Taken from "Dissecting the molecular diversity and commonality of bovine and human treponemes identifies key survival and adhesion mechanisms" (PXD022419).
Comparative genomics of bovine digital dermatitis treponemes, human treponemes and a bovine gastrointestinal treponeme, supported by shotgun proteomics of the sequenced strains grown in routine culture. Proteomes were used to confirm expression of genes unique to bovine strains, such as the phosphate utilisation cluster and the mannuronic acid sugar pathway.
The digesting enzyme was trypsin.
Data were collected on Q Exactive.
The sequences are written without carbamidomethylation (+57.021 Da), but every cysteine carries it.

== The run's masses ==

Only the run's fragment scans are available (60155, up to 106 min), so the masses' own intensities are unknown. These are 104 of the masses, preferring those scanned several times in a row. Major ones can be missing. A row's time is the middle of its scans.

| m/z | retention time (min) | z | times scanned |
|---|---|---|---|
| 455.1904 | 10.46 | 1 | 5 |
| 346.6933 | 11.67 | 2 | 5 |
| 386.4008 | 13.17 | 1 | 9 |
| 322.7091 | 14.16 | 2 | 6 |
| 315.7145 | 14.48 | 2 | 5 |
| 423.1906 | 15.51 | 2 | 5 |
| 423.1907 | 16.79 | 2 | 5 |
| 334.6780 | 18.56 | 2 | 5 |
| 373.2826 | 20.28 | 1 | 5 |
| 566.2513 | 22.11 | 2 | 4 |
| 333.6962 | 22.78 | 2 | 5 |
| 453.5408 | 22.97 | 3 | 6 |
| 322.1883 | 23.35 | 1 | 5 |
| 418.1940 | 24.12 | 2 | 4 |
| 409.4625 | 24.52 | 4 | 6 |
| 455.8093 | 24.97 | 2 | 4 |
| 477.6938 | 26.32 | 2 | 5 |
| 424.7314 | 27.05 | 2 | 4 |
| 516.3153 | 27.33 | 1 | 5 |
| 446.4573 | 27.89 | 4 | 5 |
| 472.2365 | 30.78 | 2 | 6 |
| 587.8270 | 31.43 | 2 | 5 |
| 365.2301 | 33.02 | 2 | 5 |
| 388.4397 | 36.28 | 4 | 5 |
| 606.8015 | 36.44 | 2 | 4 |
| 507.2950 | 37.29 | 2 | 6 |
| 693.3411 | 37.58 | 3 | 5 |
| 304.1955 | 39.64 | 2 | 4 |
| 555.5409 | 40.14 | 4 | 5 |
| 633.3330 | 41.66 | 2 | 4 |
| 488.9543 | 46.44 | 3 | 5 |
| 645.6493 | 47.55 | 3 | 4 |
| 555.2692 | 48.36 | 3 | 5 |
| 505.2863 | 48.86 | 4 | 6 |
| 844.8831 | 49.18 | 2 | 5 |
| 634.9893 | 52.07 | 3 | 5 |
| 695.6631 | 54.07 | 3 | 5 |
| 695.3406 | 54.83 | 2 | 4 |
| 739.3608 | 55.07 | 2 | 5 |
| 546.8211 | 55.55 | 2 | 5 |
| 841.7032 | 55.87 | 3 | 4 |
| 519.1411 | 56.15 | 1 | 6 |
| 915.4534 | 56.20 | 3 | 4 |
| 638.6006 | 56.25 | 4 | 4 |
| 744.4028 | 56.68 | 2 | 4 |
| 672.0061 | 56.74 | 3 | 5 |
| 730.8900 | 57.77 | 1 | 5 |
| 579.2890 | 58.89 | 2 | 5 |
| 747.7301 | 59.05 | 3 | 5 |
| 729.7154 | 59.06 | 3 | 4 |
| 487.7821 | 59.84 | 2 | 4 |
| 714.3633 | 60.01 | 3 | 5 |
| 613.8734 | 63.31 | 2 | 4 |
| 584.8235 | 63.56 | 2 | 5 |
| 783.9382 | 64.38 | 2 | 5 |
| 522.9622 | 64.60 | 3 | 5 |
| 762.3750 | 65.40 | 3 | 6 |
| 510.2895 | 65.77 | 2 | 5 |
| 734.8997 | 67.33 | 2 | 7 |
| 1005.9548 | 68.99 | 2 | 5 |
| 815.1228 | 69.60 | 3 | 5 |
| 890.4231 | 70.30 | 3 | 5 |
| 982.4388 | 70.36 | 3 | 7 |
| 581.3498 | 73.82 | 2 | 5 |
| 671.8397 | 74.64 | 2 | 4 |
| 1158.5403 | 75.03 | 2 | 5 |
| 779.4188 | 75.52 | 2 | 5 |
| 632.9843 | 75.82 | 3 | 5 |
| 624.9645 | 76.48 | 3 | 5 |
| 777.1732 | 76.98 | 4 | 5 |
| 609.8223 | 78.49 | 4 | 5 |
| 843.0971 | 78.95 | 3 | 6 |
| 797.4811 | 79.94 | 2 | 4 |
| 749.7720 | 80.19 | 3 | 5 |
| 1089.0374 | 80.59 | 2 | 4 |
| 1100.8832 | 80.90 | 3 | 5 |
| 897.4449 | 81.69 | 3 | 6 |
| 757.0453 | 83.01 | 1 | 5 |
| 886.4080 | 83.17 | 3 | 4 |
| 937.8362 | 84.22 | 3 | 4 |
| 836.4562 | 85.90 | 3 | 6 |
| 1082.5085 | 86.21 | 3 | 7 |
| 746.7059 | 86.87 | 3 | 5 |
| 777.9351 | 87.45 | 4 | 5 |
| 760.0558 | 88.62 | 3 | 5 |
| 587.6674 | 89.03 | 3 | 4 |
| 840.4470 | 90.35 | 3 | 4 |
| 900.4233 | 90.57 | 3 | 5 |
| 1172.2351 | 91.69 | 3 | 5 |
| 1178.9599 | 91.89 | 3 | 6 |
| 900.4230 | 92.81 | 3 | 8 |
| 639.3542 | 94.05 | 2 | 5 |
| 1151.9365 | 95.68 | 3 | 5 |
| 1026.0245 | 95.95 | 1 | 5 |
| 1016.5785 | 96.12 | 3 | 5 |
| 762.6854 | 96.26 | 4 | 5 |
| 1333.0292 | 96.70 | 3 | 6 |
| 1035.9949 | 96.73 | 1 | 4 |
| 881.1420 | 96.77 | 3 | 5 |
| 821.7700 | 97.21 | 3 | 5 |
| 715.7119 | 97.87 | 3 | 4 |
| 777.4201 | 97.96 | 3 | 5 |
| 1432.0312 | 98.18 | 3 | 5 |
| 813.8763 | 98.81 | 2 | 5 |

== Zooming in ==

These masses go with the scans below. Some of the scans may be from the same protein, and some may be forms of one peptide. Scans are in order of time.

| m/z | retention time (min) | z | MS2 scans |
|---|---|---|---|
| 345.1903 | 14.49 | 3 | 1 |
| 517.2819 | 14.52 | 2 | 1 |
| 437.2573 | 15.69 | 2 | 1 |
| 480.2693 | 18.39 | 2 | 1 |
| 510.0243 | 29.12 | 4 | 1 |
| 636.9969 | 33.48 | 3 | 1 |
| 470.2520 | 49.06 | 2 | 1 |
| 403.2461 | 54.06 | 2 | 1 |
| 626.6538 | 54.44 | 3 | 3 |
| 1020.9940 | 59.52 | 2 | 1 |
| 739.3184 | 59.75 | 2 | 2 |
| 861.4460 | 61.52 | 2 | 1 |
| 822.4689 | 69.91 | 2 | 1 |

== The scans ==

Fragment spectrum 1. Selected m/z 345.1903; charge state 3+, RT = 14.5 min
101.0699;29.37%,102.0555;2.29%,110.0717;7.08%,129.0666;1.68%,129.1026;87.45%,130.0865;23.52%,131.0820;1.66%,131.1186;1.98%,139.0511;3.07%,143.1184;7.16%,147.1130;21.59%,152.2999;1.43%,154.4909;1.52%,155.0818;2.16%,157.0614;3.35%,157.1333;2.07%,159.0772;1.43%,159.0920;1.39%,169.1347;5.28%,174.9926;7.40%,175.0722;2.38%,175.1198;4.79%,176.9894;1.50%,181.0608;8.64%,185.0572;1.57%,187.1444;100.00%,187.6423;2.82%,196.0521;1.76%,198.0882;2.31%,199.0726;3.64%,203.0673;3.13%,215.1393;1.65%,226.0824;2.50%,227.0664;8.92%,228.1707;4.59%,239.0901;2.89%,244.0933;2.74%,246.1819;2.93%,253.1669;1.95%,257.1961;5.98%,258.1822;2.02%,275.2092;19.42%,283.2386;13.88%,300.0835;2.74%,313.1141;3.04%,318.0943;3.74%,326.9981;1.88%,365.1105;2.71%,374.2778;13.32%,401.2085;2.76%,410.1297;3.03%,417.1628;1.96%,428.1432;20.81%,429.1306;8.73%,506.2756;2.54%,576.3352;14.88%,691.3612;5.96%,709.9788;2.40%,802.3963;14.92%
Rank 1: TIQDSDVKK [very high, 99%]
Identified fragments:
101.0699;29.37% "Imm-Q",102.0555;2.29% "unknown",110.0717;7.08% "unknown",129.0666;1.68% "unknown",129.1026;87.45% "y1-H2O",130.0865;23.52% "y1-NH3",131.0820;1.66% "unknown",131.1186;1.98% "unknown",139.0511;3.07% "unknown",143.1184;7.16% "unknown",147.1130;21.59% "y1",152.2999;1.43% "unknown",154.4909;1.52% "unknown",155.0818;2.16% "unknown",157.0614;3.35% "unknown",157.1333;2.07% "unknown",159.0772;1.43% "unknown",159.0920;1.39% "unknown",169.1347;5.28% "unknown",174.9926;7.40% "unknown",175.0722;2.38% "int(DS-CO)",175.1198;4.79% "unknown",176.9894;1.50% "unknown",181.0608;8.64% "unknown",185.0572;1.57% "int(DS-H2O)",187.1444;100.00% "a2",187.6423;2.82% "y3++",196.0521;1.76% "unknown",198.0882;2.31% "unknown",199.0726;3.64% "unknown",203.0673;3.13% "int(DS)",215.1393;1.65% "b2",226.0824;2.50% "unknown",227.0664;8.92% "unknown",228.1707;4.59% "int(VK)",239.0901;2.89% "unknown",244.0933;2.74% "int(QD)",246.1819;2.93% "unknown",253.1669;1.95% "unknown",257.1961;5.98% "y2-H2O",258.1822;2.02% "y2-NH3",275.2092;19.42% "y2",283.2386;13.88% "unknown",300.0835;2.74% "int(DSD-H2O)",313.1141;3.04% "unknown",318.0943;3.74% "int(DSD)",326.9981;1.88% "unknown",365.1105;2.71% "unknown",374.2778;13.32% "y3",401.2085;2.76% "y7-H2O++",410.1297;3.03% "unknown",417.1628;1.96% "int(DSDV)",428.1432;20.81% "unknown",429.1306;8.73% "unknown",506.2756;2.54% "unknown",576.3352;14.88% "y5",691.3612;5.96% "y6",709.9788;2.40% "unknown",802.3963;14.92% "y7-NH3"

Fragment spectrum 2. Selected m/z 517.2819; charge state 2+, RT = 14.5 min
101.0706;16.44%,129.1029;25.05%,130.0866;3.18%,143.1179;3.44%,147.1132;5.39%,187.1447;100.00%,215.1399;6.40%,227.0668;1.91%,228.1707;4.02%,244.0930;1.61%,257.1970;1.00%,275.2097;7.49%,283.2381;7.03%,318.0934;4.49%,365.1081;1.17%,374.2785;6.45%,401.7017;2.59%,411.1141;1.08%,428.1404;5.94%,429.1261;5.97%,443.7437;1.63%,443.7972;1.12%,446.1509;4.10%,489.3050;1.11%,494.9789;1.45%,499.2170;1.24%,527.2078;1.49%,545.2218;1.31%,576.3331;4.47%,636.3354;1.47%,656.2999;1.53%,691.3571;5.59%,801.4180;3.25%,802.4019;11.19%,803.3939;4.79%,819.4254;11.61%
Same neutral mass as scan 1, in a different charge state and at about the same time. Recurring here: scan 1's b2, y1, y2, y3, y5 and y6.
Rank 1: TIQDSDVKK [very high, 99%]
Identified fragments:
101.0706;16.44% "Imm-Q",129.1029;25.05% "y1-H2O",130.0866;3.18% "y1-NH3",143.1179;3.44% "unknown",147.1132;5.39% "y1",187.1447;100.00% "a2",215.1399;6.40% "b2",227.0668;1.91% "unknown",228.1707;4.02% "int(VK)",244.0930;1.61% "int(QD)",257.1970;1.00% "y2-H2O",275.2097;7.49% "y2",283.2381;7.03% "unknown",318.0934;4.49% "int(DSD)",365.1081;1.17% "unknown",374.2785;6.45% "y3",401.7017;2.59% "y7-NH3++",411.1141;1.08% "unknown",428.1404;5.94% "unknown",429.1261;5.97% "unknown",443.7437;1.63% "unknown",443.7972;1.12% "unknown",446.1509;4.10% "int(QDSD)",489.3050;1.11% "y4",494.9789;1.45% "unknown",499.2170;1.24% "unknown",527.2078;1.49% "unknown",545.2218;1.31% "unknown",576.3331;4.47% "y5",636.3354;1.47% "unknown",656.2999;1.53% "unknown",691.3571;5.59% "y6",801.4180;3.25% "y7-H2O",802.4019;11.19% "y7-NH3",803.3939;4.79% "unknown",819.4254;11.61% "y7"

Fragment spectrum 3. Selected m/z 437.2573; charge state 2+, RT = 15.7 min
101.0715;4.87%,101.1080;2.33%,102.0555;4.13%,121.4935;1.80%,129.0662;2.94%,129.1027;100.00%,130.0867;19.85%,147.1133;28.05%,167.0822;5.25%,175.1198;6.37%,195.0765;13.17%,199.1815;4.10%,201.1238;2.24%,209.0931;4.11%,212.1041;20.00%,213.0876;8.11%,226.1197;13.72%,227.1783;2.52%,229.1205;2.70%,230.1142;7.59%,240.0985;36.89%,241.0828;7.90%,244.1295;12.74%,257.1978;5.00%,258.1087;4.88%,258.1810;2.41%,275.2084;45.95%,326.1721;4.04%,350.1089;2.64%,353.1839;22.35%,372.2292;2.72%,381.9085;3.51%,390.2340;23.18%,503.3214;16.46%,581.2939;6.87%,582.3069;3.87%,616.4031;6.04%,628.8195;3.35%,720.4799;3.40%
Rank 1: QEIIDKK [very high, 99%]
Identified fragments:
101.0715;4.87% "a1",101.1080;2.33% "Imm-K",102.0555;4.13% "Imm-E",121.4935;1.80% "unknown",129.0662;2.94% "unknown",129.1027;100.00% "y1-H2O",130.0867;19.85% "y1-NH3",147.1133;28.05% "y1",167.0822;5.25% "unknown",175.1198;6.37% "unknown",195.0765;13.17% "unknown",199.1815;4.10% "unknown",201.1238;2.24% "int(ID-CO)",209.0931;4.11% "unknown",212.1041;20.00% "unknown",213.0876;8.11% "unknown",226.1197;13.72% "unknown",227.1783;2.52% "unknown",229.1205;2.70% "int(ID)",230.1142;7.59% "a2",240.0985;36.89% "b2-H2O",241.0828;7.90% "b2-NH3",244.1295;12.74% "int(DK)",257.1978;5.00% "y2-H2O",258.1087;4.88% "b2",258.1810;2.41% "y2-NH3",275.2084;45.95% "y2",326.1721;4.04% "unknown",350.1089;2.64% "unknown",353.1839;22.35% "b3-H2O",372.2292;2.72% "y3-H2O",381.9085;3.51% "unknown",390.2340;23.18% "y3",503.3214;16.46% "y4",581.2939;6.87% "b5-H2O",582.3069;3.87% "unknown",616.4031;6.04% "y5",628.8195;3.35% "unknown",720.4799;3.40% "unknown"

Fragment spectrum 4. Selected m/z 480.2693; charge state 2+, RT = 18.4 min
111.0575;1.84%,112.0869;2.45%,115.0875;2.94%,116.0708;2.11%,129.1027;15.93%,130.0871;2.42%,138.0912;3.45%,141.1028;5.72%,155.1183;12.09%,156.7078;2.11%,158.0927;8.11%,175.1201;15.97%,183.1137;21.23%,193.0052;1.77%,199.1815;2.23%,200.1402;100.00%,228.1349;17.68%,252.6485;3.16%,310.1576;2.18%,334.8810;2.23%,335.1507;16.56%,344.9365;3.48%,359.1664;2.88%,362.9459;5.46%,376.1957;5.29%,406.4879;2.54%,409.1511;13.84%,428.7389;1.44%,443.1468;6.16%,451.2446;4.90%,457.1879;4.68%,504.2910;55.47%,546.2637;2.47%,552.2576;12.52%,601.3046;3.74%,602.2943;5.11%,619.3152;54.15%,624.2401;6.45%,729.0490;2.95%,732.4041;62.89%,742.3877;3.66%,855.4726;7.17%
Rank 1: NLIDKNSR [very high, 99%]
Identified fragments:
111.0575;1.84% "unknown",112.0869;2.45% "Imm-R-NH3",115.0875;2.94% "unknown",116.0708;2.11% "unknown",129.1027;15.93% "unknown",130.0871;2.42% "unknown",138.0912;3.45% "unknown",141.1028;5.72% "unknown",155.1183;12.09% "unknown",156.7078;2.11% "unknown",158.0927;8.11% "y1-NH3",175.1201;15.97% "y1",183.1137;21.23% "unknown",193.0052;1.77% "unknown",199.1815;2.23% "unknown",200.1402;100.00% "a2",228.1349;17.68% "b2",252.6485;3.16% "y4++",310.1576;2.18% "y5++",334.8810;2.23% "unknown",335.1507;16.56% "unknown",344.9365;3.48% "unknown",359.1664;2.88% "y3-NH3",362.9459;5.46% "unknown",376.1957;5.29% "y3",406.4879;2.54% "unknown",409.1511;13.84% "unknown",428.7389;1.44% "unknown",443.1468;6.16% "unknown",451.2446;4.90% "unknown",457.1879;4.68% "unknown",504.2910;55.47% "y4",546.2637;2.47% "unknown",552.2576;12.52% "unknown",601.3046;3.74% "y5-H2O",602.2943;5.11% "y5-NH3",619.3152;54.15% "y5",624.2401;6.45% "unknown",729.0490;2.95% "unknown",732.4041;62.89% "y6",742.3877;3.66% "unknown",855.4726;7.17% "unknown"

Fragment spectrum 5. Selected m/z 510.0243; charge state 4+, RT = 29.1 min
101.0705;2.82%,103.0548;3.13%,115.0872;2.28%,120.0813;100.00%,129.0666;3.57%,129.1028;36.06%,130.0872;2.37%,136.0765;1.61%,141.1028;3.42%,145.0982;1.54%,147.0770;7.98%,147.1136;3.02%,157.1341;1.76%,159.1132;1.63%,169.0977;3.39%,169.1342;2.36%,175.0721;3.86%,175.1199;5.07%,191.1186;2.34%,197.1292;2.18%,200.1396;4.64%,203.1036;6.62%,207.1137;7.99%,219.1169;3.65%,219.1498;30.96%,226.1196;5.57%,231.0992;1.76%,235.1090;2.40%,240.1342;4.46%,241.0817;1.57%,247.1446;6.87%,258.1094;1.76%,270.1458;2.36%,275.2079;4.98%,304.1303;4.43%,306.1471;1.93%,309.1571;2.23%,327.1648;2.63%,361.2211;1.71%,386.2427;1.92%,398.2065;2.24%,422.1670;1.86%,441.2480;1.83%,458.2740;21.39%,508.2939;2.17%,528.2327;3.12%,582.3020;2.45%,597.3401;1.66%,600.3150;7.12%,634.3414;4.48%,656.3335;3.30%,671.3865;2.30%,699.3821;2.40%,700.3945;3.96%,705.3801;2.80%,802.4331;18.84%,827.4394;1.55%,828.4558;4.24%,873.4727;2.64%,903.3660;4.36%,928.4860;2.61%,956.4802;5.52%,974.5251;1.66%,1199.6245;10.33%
Rank 1: FVSSFAAKPQTAPATEEKK [very high, 99%]
Identified fragments:
101.0705;2.82% "Imm-Q",103.0548;3.13% "unknown",115.0872;2.28% "unknown",120.0813;100.00% "Imm-F",129.0666;3.57% "unknown",129.1028;36.06% "y1-H2O",130.0872;2.37% "y1-NH3",136.0765;1.61% "unknown",141.1028;3.42% "int(AP-CO)",145.0982;1.54% "unknown",147.0770;7.98% "int(SS-CO)",147.1136;3.02% "y1",157.1341;1.76% "unknown",159.1132;1.63% "unknown",169.0977;3.39% "int(AP)",169.1342;2.36% "unknown",175.0721;3.86% "int(SS)",175.1199;5.07% "unknown",191.1186;2.34% "unknown",197.1292;2.18% "unknown",200.1396;4.64% "int(AK)",203.1036;6.62% "int(TE-CO)",207.1137;7.99% "int(SF-CO)",219.1169;3.65% "unknown",219.1498;30.96% "a2",226.1196;5.57% "int(PQ)",231.0992;1.76% "int(TE)",235.1090;2.40% "int(SF)",240.1342;4.46% "int(APA)",241.0817;1.57% "unknown",247.1446;6.87% "b2",258.1094;1.76% "unknown",270.1458;2.36% "int(TAP)",275.2079;4.98% "y2",304.1303;4.43% "unknown",306.1471;1.93% "int(SFA)",309.1571;2.23% "y5-NH3++",327.1648;2.63% "int(PQT)",361.2211;1.71% "unknown",386.2427;1.92% "y3-H2O",398.2065;2.24% "int(PQTA)",422.1670;1.86% "unknown",441.2480;1.83% "unknown",458.2740;21.39% "unknown",508.2939;2.17% "unknown",528.2327;3.12% "int(PATEE)",582.3020;2.45% "unknown",597.3401;1.66% "unknown",600.3150;7.12% "y11++",634.3414;4.48% "y5",656.3335;3.30% "unknown",671.3865;2.30% "unknown",699.3821;2.40% "unknown",700.3945;3.96% "unknown",705.3801;2.80% "y6",802.4331;18.84% "y7",827.4394;1.55% "unknown",828.4558;4.24% "unknown",873.4727;2.64% "y8",903.3660;4.36% "unknown",928.4860;2.61% "unknown",956.4802;5.52% "unknown",974.5251;1.66% "y9",1199.6245;10.33% "y11"

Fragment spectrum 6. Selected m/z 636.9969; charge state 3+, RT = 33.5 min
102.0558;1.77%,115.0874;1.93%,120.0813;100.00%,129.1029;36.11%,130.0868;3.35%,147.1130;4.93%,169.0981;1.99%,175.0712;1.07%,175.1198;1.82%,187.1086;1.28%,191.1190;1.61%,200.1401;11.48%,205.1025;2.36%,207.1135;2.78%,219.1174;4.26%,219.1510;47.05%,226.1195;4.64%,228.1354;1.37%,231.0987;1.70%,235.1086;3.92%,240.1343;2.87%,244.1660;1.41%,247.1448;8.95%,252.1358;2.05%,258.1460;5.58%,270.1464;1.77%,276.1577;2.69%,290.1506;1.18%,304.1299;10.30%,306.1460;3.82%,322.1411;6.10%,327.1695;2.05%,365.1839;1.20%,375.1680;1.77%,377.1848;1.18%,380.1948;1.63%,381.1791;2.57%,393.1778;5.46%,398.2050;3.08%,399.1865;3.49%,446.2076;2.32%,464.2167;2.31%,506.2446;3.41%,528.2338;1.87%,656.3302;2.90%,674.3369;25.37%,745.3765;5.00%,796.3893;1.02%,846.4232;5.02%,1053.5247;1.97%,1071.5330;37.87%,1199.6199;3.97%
Relative to scan 5, this peptide measures about 128.10 Da lighter. Shared peaks include that scan's b2 and y1. Shifted by that mass: scan 5's y5 to 506.2446 (y4 here), y7 to 674.3369 (y6 here), y8 to 745.3765 (y7 here), y9 to 846.4232 (y8 here), y11 to 1071.5330 (y10 here).
Rank 1: FVSSFAAKPQTAPATEEK [very high, 99%]
Identified fragments:
102.0558;1.77% "Imm-E",115.0874;1.93% "unknown",120.0813;100.00% "Imm-F",129.1029;36.11% "y1-H2O",130.0868;3.35% "y1-NH3",147.1130;4.93% "y1",169.0981;1.99% "int(AP)",175.0712;1.07% "int(SS)",175.1198;1.82% "unknown",187.1086;1.28% "int(VS)",191.1190;1.61% "unknown",200.1401;11.48% "int(AK)",205.1025;2.36% "unknown",207.1135;2.78% "int(SF-CO)",219.1174;4.26% "unknown",219.1510;47.05% "a2",226.1195;4.64% "int(PQ)",228.1354;1.37% "unknown",231.0987;1.70% "int(TE)",235.1086;3.92% "int(SF)",240.1343;2.87% "int(APA)",244.1660;1.41% "unknown",247.1448;8.95% "b2",252.1358;2.05% "int(TAP-H2O)",258.1460;5.58% "y2-H2O",270.1464;1.77% "int(TAP)",276.1577;2.69% "y2",290.1506;1.18% "int(FAA)",304.1299;10.30% "int(SSF-H2O)",306.1460;3.82% "int(SFA)",322.1411;6.10% "int(SSF)",327.1695;2.05% "int(PQT)",365.1839;1.20% "unknown",375.1680;1.77% "unknown",377.1848;1.18% "int(SFAA)",380.1948;1.63% "unknown",381.1791;2.57% "unknown",393.1778;5.46% "int(SSFA)",398.2050;3.08% "int(PQTA)",399.1865;3.49% "int(PATE)",446.2076;2.32% "unknown",464.2167;2.31% "unknown",506.2446;3.41% "y4",528.2338;1.87% "int(PATEE)",656.3302;2.90% "y6-H2O",674.3369;25.37% "y6",745.3765;5.00% "y7",796.3893;1.02% "unknown",846.4232;5.02% "y8",1053.5247;1.97% "y10-H2O",1071.5330;37.87% "y10",1199.6199;3.97% "y11"

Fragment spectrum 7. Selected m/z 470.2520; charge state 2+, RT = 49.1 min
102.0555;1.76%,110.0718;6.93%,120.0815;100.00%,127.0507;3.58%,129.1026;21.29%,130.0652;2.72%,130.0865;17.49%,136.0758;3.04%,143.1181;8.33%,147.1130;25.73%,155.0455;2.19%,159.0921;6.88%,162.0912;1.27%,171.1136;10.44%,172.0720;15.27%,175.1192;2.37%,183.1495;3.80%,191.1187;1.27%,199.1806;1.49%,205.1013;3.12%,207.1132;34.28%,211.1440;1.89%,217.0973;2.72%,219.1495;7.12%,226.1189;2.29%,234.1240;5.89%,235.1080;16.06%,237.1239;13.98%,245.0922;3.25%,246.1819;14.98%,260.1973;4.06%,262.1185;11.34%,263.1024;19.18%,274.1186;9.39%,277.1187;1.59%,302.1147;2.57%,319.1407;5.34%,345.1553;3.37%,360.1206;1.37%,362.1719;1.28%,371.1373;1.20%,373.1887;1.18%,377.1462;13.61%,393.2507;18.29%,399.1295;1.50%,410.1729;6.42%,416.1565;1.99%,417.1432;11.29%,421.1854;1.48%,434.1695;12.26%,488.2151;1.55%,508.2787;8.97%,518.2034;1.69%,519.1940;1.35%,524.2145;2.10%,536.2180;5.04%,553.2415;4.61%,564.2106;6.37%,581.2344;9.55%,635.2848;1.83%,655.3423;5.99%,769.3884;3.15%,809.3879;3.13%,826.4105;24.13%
Rank 1: IGNFDFVK [very high, 99%]
Identified fragments:
102.0555;1.76% "unknown",110.0718;6.93% "unknown",120.0815;100.00% "Imm-F",127.0507;3.58% "unknown",129.1026;21.29% "y1-H2O",130.0652;2.72% "unknown",130.0865;17.49% "y1-NH3",136.0758;3.04% "unknown",143.1181;8.33% "a2",147.1130;25.73% "y1",155.0455;2.19% "unknown",159.0921;6.88% "unknown",162.0912;1.27% "unknown",171.1136;10.44% "b2",172.0720;15.27% "int(GN)",175.1192;2.37% "unknown",183.1495;3.80% "unknown",191.1187;1.27% "unknown",199.1806;1.49% "unknown",205.1013;3.12% "unknown",207.1132;34.28% "unknown",211.1440;1.89% "unknown",217.0973;2.72% "unknown",219.1495;7.12% "unknown",226.1189;2.29% "unknown",234.1240;5.89% "int(NF-CO)",235.1080;16.06% "int(FD-CO)",237.1239;13.98% "unknown",245.0922;3.25% "unknown",246.1819;14.98% "y2",260.1973;4.06% "unknown",262.1185;11.34% "int(NF)",263.1024;19.18% "int(FD)",274.1186;9.39% "unknown",277.1187;1.59% "unknown",302.1147;2.57% "unknown",319.1407;5.34% "int(GNF)",345.1553;3.37% "unknown",360.1206;1.37% "unknown",362.1719;1.28% "int(DFV)",371.1373;1.20% "unknown",373.1887;1.18% "unknown",377.1462;13.61% "int(NFD)",393.2507;18.29% "y3",399.1295;1.50% "unknown",410.1729;6.42% "int(FDF)",416.1565;1.99% "unknown",417.1432;11.29% "unknown",421.1854;1.48% "unknown",434.1695;12.26% "int(GNFD)",488.2151;1.55% "unknown",508.2787;8.97% "y4",518.2034;1.69% "unknown",519.1940;1.35% "unknown",524.2145;2.10% "int(NFDF)",536.2180;5.04% "unknown",553.2415;4.61% "unknown",564.2106;6.37% "unknown",581.2344;9.55% "unknown",635.2848;1.83% "unknown",655.3423;5.99% "y5",769.3884;3.15% "y6",809.3879;3.13% "y7-NH3",826.4105;24.13% "y7"

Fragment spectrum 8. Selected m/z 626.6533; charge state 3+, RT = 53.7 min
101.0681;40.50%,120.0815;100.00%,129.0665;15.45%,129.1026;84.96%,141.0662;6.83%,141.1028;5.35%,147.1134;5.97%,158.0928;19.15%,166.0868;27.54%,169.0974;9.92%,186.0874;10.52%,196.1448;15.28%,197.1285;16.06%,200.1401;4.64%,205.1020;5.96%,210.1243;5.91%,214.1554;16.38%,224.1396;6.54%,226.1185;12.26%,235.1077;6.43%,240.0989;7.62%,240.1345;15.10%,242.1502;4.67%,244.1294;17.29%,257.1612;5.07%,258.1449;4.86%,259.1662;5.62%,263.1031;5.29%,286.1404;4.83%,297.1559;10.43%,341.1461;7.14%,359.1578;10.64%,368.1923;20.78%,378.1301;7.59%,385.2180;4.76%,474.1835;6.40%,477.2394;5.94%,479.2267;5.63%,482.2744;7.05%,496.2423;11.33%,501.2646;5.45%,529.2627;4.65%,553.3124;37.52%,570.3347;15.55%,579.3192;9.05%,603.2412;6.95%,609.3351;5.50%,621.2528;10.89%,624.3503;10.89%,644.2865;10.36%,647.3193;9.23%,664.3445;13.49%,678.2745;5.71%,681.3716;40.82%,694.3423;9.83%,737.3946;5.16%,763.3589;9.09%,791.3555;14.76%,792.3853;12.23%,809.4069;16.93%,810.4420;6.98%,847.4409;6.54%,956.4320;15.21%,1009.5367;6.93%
Rank 1: NAKPAAQQIFDDKDGLF [very high, 99%]
Identified fragments:
101.0681;40.50% "unknown",120.0815;100.00% "Imm-F",129.0665;15.45% "unknown",129.1026;84.96% "unknown",141.0662;6.83% "unknown",141.1028;5.35% "unknown",147.1134;5.97% "unknown",158.0928;19.15% "a2",166.0868;27.54% "y1",169.0974;9.92% "unknown",186.0874;10.52% "b2",196.1448;15.28% "unknown",197.1285;16.06% "unknown",200.1401;4.64% "unknown",205.1020;5.96% "unknown",210.1243;5.91% "unknown",214.1554;16.38% "unknown",224.1396;6.54% "unknown",226.1185;12.26% "unknown",235.1077;6.43% "unknown",240.0989;7.62% "unknown",240.1345;15.10% "int(PAA)",242.1502;4.67% "unknown",244.1294;17.29% "unknown",257.1612;5.07% "unknown",258.1449;4.86% "unknown",259.1662;5.62% "unknown",263.1031;5.29% "unknown",286.1404;4.83% "int(DGL)",297.1559;10.43% "b3-NH3",341.1461;7.14% "unknown",359.1578;10.64% "int(DDK)",368.1923;20.78% "int(PAAQ)",378.1301;7.59% "int(FDD)",385.2180;4.76% "unknown",474.1835;6.40% "int(DDKD)",477.2394;5.94% "unknown",479.2267;5.63% "unknown",482.2744;7.05% "b5",496.2423;11.33% "unknown",501.2646;5.45% "unknown",529.2627;4.65% "unknown",553.3124;37.52% "b6",570.3347;15.55% "unknown",579.3192;9.05% "y5",603.2412;6.95% "unknown",609.3351;5.50% "int(PAAQQI)",621.2528;10.89% "unknown",624.3503;10.89% "unknown",644.2865;10.36% "unknown",647.3193;9.23% "unknown",664.3445;13.49% "b7-NH3",678.2745;5.71% "unknown",681.3716;40.82% "b7",694.3423;9.83% "y6",737.3946;5.16% "unknown",763.3589;9.09% "unknown",791.3555;14.76% "y7-H2O",792.3853;12.23% "unknown",809.4069;16.93% "unknown",810.4420;6.98% "unknown",847.4409;6.54% "unknown",956.4320;15.21% "y8",1009.5367;6.93% "unknown"

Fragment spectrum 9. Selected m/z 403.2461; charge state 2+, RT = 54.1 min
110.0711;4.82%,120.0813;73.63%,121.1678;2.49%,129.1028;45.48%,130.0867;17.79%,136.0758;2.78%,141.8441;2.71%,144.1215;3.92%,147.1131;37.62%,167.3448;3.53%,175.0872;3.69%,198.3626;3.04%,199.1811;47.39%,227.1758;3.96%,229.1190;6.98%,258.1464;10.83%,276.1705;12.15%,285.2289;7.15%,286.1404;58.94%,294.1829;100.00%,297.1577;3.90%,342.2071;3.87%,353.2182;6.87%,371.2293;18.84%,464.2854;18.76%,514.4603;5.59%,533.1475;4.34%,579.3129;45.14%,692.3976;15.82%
Rank 1: ILDGIFK [low, 50%]; ILDGLFK [low, 50%]
Identified fragments for the leading candidate:
110.0711;4.82% "unknown",120.0813;73.63% "Imm-F",121.1678;2.49% "unknown",129.1028;45.48% "y1-H2O",130.0867;17.79% "y1-NH3",136.0758;2.78% "unknown",141.8441;2.71% "unknown",144.1215;3.92% "unknown",147.1131;37.62% "y1",167.3448;3.53% "unknown",175.0872;3.69% "unknown",198.3626;3.04% "unknown",199.1811;47.39% "a2",227.1758;3.96% "b2",229.1190;6.98% "int(LD)",258.1464;10.83% "unknown",276.1705;12.15% "y2-H2O",285.2289;7.15% "unknown",286.1404;58.94% "int(LDG)",294.1829;100.00% "y2",297.1577;3.90% "unknown",342.2071;3.87% "b3",353.2182;6.87% "unknown",371.2293;18.84% "unknown",464.2854;18.76% "y4",514.4603;5.59% "unknown",533.1475;4.34% "unknown",579.3129;45.14% "y5",692.3976;15.82% "y6"

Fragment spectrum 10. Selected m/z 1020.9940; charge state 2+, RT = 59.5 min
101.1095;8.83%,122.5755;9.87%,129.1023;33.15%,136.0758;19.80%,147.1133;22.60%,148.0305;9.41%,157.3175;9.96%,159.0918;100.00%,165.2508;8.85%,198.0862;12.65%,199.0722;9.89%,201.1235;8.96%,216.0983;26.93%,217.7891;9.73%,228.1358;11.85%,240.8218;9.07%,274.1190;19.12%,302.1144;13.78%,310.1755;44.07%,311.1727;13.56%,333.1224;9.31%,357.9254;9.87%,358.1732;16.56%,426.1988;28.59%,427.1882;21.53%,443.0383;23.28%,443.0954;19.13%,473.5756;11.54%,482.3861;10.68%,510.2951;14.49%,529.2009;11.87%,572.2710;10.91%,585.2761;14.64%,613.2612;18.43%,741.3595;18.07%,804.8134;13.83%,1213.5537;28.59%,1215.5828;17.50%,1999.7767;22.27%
Rank 1: QSLDWVVSGNVDCATVYK [high, 90%]
Identified fragments:
101.1095;8.83% "unknown",122.5755;9.87% "unknown",129.1023;33.15% "y1-H2O",136.0758;19.80% "Imm-Y",147.1133;22.60% "y1",148.0305;9.41% "unknown",157.3175;9.96% "unknown",159.0918;100.00% "Imm-W",165.2508;8.85% "unknown",198.0862;12.65% "b2-H2O",199.0722;9.89% "b2-NH3",201.1235;8.96% "int(SL)",216.0983;26.93% "b2",217.7891;9.73% "unknown",228.1358;11.85% "unknown",240.8218;9.07% "unknown",274.1190;19.12% "int(DW-CO)",302.1144;13.78% "int(DW)",310.1755;44.07% "y2",311.1727;13.56% "b3-H2O",333.1224;9.31% "int(CAT)",357.9254;9.87% "unknown",358.1732;16.56% "int(VSGN)",426.1988;28.59% "b4-H2O",427.1882;21.53% "b4-NH3",443.0383;23.28% "unknown",443.0954;19.13% "unknown",473.5756;11.54% "unknown",482.3861;10.68% "unknown",510.2951;14.49% "y4",529.2009;11.87% "unknown",572.2710;10.91% "unknown",585.2761;14.64% "unknown",613.2612;18.43% "b5-NH3",741.3595;18.07% "y6",804.8134;13.83% "unknown",1213.5537;28.59% "y11",1215.5828;17.50% "unknown",1999.7767;22.27% "unknown"

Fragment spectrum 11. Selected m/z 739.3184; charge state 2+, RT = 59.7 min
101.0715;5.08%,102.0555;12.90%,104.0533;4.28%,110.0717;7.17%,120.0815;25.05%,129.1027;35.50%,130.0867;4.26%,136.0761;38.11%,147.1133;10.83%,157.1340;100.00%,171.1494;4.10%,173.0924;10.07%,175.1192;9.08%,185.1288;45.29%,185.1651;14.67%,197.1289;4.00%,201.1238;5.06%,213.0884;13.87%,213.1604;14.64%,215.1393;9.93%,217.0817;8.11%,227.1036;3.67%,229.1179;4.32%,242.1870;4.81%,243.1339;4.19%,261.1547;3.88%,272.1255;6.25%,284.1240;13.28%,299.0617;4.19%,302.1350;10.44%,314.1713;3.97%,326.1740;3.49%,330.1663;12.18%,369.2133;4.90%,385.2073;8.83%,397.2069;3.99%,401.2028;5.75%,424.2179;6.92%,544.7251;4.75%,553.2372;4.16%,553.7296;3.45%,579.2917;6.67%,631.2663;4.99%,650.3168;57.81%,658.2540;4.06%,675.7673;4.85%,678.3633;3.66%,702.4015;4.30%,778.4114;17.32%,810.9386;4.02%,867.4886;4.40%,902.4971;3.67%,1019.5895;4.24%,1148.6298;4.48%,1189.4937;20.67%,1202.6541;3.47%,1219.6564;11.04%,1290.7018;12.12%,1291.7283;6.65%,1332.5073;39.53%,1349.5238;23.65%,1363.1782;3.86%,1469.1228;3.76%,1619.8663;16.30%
Rank 1: unidentified
Several fragments fit a peptide of similar m/z: ALETAITDLAAELKKPENYK [z=3] - y1 147.1133, b2 185.1288, b3 314.1713, y3 424.2179, y5 650.3168, y6 778.4114, y8 1019.5895, y9 1148.6298, y11 1290.7018, y14 1619.8663

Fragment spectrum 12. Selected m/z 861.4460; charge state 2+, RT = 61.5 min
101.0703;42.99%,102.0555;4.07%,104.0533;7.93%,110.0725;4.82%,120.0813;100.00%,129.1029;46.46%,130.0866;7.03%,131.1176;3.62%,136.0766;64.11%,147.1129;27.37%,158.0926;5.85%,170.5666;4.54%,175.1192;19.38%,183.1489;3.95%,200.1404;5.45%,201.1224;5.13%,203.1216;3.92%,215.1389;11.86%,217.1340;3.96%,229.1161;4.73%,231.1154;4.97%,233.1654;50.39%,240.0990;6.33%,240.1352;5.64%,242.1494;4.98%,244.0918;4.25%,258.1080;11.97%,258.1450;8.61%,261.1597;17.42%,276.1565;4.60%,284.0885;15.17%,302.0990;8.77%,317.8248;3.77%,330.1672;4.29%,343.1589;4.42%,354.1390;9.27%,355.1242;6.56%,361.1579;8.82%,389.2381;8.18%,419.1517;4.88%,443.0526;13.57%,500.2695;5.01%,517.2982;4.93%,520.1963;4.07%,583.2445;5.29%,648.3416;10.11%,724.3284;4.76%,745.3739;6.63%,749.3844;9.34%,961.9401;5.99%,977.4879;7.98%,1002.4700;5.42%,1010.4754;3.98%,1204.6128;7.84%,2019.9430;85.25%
Rank 1: FLQENLDLTMQIEK [very high, 99%]
Identified fragments:
101.0703;42.99% "Imm-Q",102.0555;4.07% "Imm-E",104.0533;7.93% "Imm-M",110.0725;4.82% "unknown",120.0813;100.00% "Imm-F",129.1029;46.46% "y1-H2O",130.0866;7.03% "y1-NH3",131.1176;3.62% "unknown",136.0766;64.11% "unknown",147.1129;27.37% "y1",158.0926;5.85% "unknown",170.5666;4.54% "unknown",175.1192;19.38% "unknown",183.1489;3.95% "unknown",200.1404;5.45% "unknown",201.1224;5.13% "unknown",203.1216;3.92% "unknown",215.1389;11.86% "unknown",217.1340;3.96% "unknown",229.1161;4.73% "unknown",231.1154;4.97% "unknown",233.1654;50.39% "a2",240.0990;6.33% "unknown",240.1352;5.64% "unknown",242.1494;4.98% "unknown",244.0918;4.25% "unknown",258.1080;11.97% "unknown",258.1450;8.61% "y2-H2O",261.1597;17.42% "b2",276.1565;4.60% "y2",284.0885;15.17% "unknown",302.0990;8.77% "unknown",317.8248;3.77% "unknown",330.1672;4.29% "int(DLT)",343.1589;4.42% "int(NLD)",354.1390;9.27% "unknown",355.1242;6.56% "unknown",361.1579;8.82% "unknown",389.2381;8.18% "y3",419.1517;4.88% "unknown",443.0526;13.57% "unknown",500.2695;5.01% "y4-NH3",517.2982;4.93% "y4",520.1963;4.07% "unknown",583.2445;5.29% "unknown",648.3416;10.11% "y5",724.3284;4.76% "unknown",745.3739;6.63% "b6",749.3844;9.34% "y6",961.9401;5.99% "unknown",977.4879;7.98% "y8",1002.4700;5.42% "unknown",1010.4754;3.98% "unknown",1204.6128;7.84% "y10",2019.9430;85.25% "unknown"

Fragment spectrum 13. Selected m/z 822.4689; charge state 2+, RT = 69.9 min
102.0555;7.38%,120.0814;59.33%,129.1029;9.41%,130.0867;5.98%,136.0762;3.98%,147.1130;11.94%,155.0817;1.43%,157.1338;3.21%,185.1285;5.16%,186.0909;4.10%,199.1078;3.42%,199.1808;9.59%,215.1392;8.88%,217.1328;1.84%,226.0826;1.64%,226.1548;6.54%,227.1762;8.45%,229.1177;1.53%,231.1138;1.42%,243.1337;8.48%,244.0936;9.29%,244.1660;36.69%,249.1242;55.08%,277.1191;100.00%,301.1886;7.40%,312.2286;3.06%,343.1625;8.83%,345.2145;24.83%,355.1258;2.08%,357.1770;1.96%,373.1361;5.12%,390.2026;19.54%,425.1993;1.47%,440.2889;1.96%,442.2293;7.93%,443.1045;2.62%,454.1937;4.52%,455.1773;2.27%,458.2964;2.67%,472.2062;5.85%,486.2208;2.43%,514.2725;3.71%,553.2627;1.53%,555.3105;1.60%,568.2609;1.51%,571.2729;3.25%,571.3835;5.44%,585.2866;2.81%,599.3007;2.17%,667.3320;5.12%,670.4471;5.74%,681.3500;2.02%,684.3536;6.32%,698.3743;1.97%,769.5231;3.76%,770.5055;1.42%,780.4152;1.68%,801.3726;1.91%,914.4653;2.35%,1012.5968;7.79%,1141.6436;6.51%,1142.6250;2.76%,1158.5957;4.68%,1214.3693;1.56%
Rank 1: FELLENEVVLITPK [very high, 99%]
Identified fragments:
102.0555;7.38% "Imm-E",120.0814;59.33% "Imm-F",129.1029;9.41% "y1-H2O",130.0867;5.98% "y1-NH3",136.0762;3.98% "unknown",147.1130;11.94% "y1",155.0817;1.43% "unknown",157.1338;3.21% "unknown",185.1285;5.16% "unknown",186.0909;4.10% "unknown",199.1078;3.42% "int(TP)",199.1808;9.59% "int(LL-CO)",215.1392;8.88% "int(IT)",217.1328;1.84% "unknown",226.0826;1.64% "int(EN-H2O)",226.1548;6.54% "y2-H2O",227.1762;8.45% "int(LL)",229.1177;1.53% "int(EV)",231.1138;1.42% "unknown",243.1337;8.48% "int(EL)",244.0936;9.29% "int(EN)",244.1660;36.69% "y2",249.1242;55.08% "a2",277.1191;100.00% "b2",301.1886;7.40% "unknown",312.2286;3.06% "int(VVL)",343.1625;8.83% "int(NEV)",345.2145;24.83% "y3",355.1258;2.08% "int(ENE-H2O)",357.1770;1.96% "int(LEN)",373.1361;5.12% "int(ENE)",390.2026;19.54% "b3",425.1993;1.47% "unknown",440.2889;1.96% "y4-H2O",442.2293;7.93% "int(NEVV)",443.1045;2.62% "unknown",454.1937;4.52% "unknown",455.1773;2.27% "unknown",458.2964;2.67% "y4",472.2062;5.85% "int(ENEV)",486.2208;2.43% "int(LENE)",514.2725;3.71% "unknown",553.2627;1.53% "unknown",555.3105;1.60% "unknown",568.2609;1.51% "unknown",571.2729;3.25% "unknown",571.3835;5.44% "y5",585.2866;2.81% "unknown",599.3007;2.17% "unknown",667.3320;5.12% "unknown",670.4471;5.74% "y6",681.3500;2.02% "unknown",684.3536;6.32% "unknown",698.3743;1.97% "unknown",769.5231;3.76% "y7",770.5055;1.42% "unknown",780.4152;1.68% "unknown",801.3726;1.91% "unknown",914.4653;2.35% "unknown",1012.5968;7.79% "y9",1141.6436;6.51% "y10",1142.6250;2.76% "unknown",1158.5957;4.68% "unknown",1214.3693;1.56% "unknown"

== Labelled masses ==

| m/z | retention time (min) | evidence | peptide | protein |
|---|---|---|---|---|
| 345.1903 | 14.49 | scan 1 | TIQDSDVKK | yvgL |
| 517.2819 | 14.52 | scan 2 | TIQDSDVKK | yvgL |
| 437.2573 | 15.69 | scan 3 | QEIIDKK | recA |
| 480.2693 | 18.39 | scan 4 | NLIDKNSR | yvgL |
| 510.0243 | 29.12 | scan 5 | FVSSFAAKPQTAPATEEKK | recA |
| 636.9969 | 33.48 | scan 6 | FVSSFAAKPQTAPATEEK | recA |
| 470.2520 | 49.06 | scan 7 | IGNFDFVK | yvgL |
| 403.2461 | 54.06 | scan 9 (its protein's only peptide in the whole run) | ILDGIFK (I or L uncertain) | Lipoprotein (A0A0B7GQQ8) (rests on one peptide) |
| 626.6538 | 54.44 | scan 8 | NAKPAAQQIFDDKDGLF | recA |
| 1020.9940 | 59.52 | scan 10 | QSLDWVVSGNVDCATVYK | yvgL |
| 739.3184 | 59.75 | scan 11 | no label | - |
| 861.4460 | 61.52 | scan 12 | FLQENLDLTMQIEK | recA |
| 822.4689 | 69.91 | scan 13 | FELLENEVVLITPK | yvgL |

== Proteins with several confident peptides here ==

- Scans 1, 2, 4, 7, 10 and 13: 5 peptides of Molybdate ABC transporter substrate-binding protein (yvgL, A0A0B7GW14, Treponema phagedenis). These scans cover residues 95-116, 126-134, 156-163 and 174-191 of its 255 residues.
- Scans 3, 5, 6, 8 and 12: 5 peptides of Protein RecA (recA, A0A0B7H0C5, Treponema phagedenis). These scans cover residues 295-301, 322-335, 347-365 and 403-419 of its 419 residues.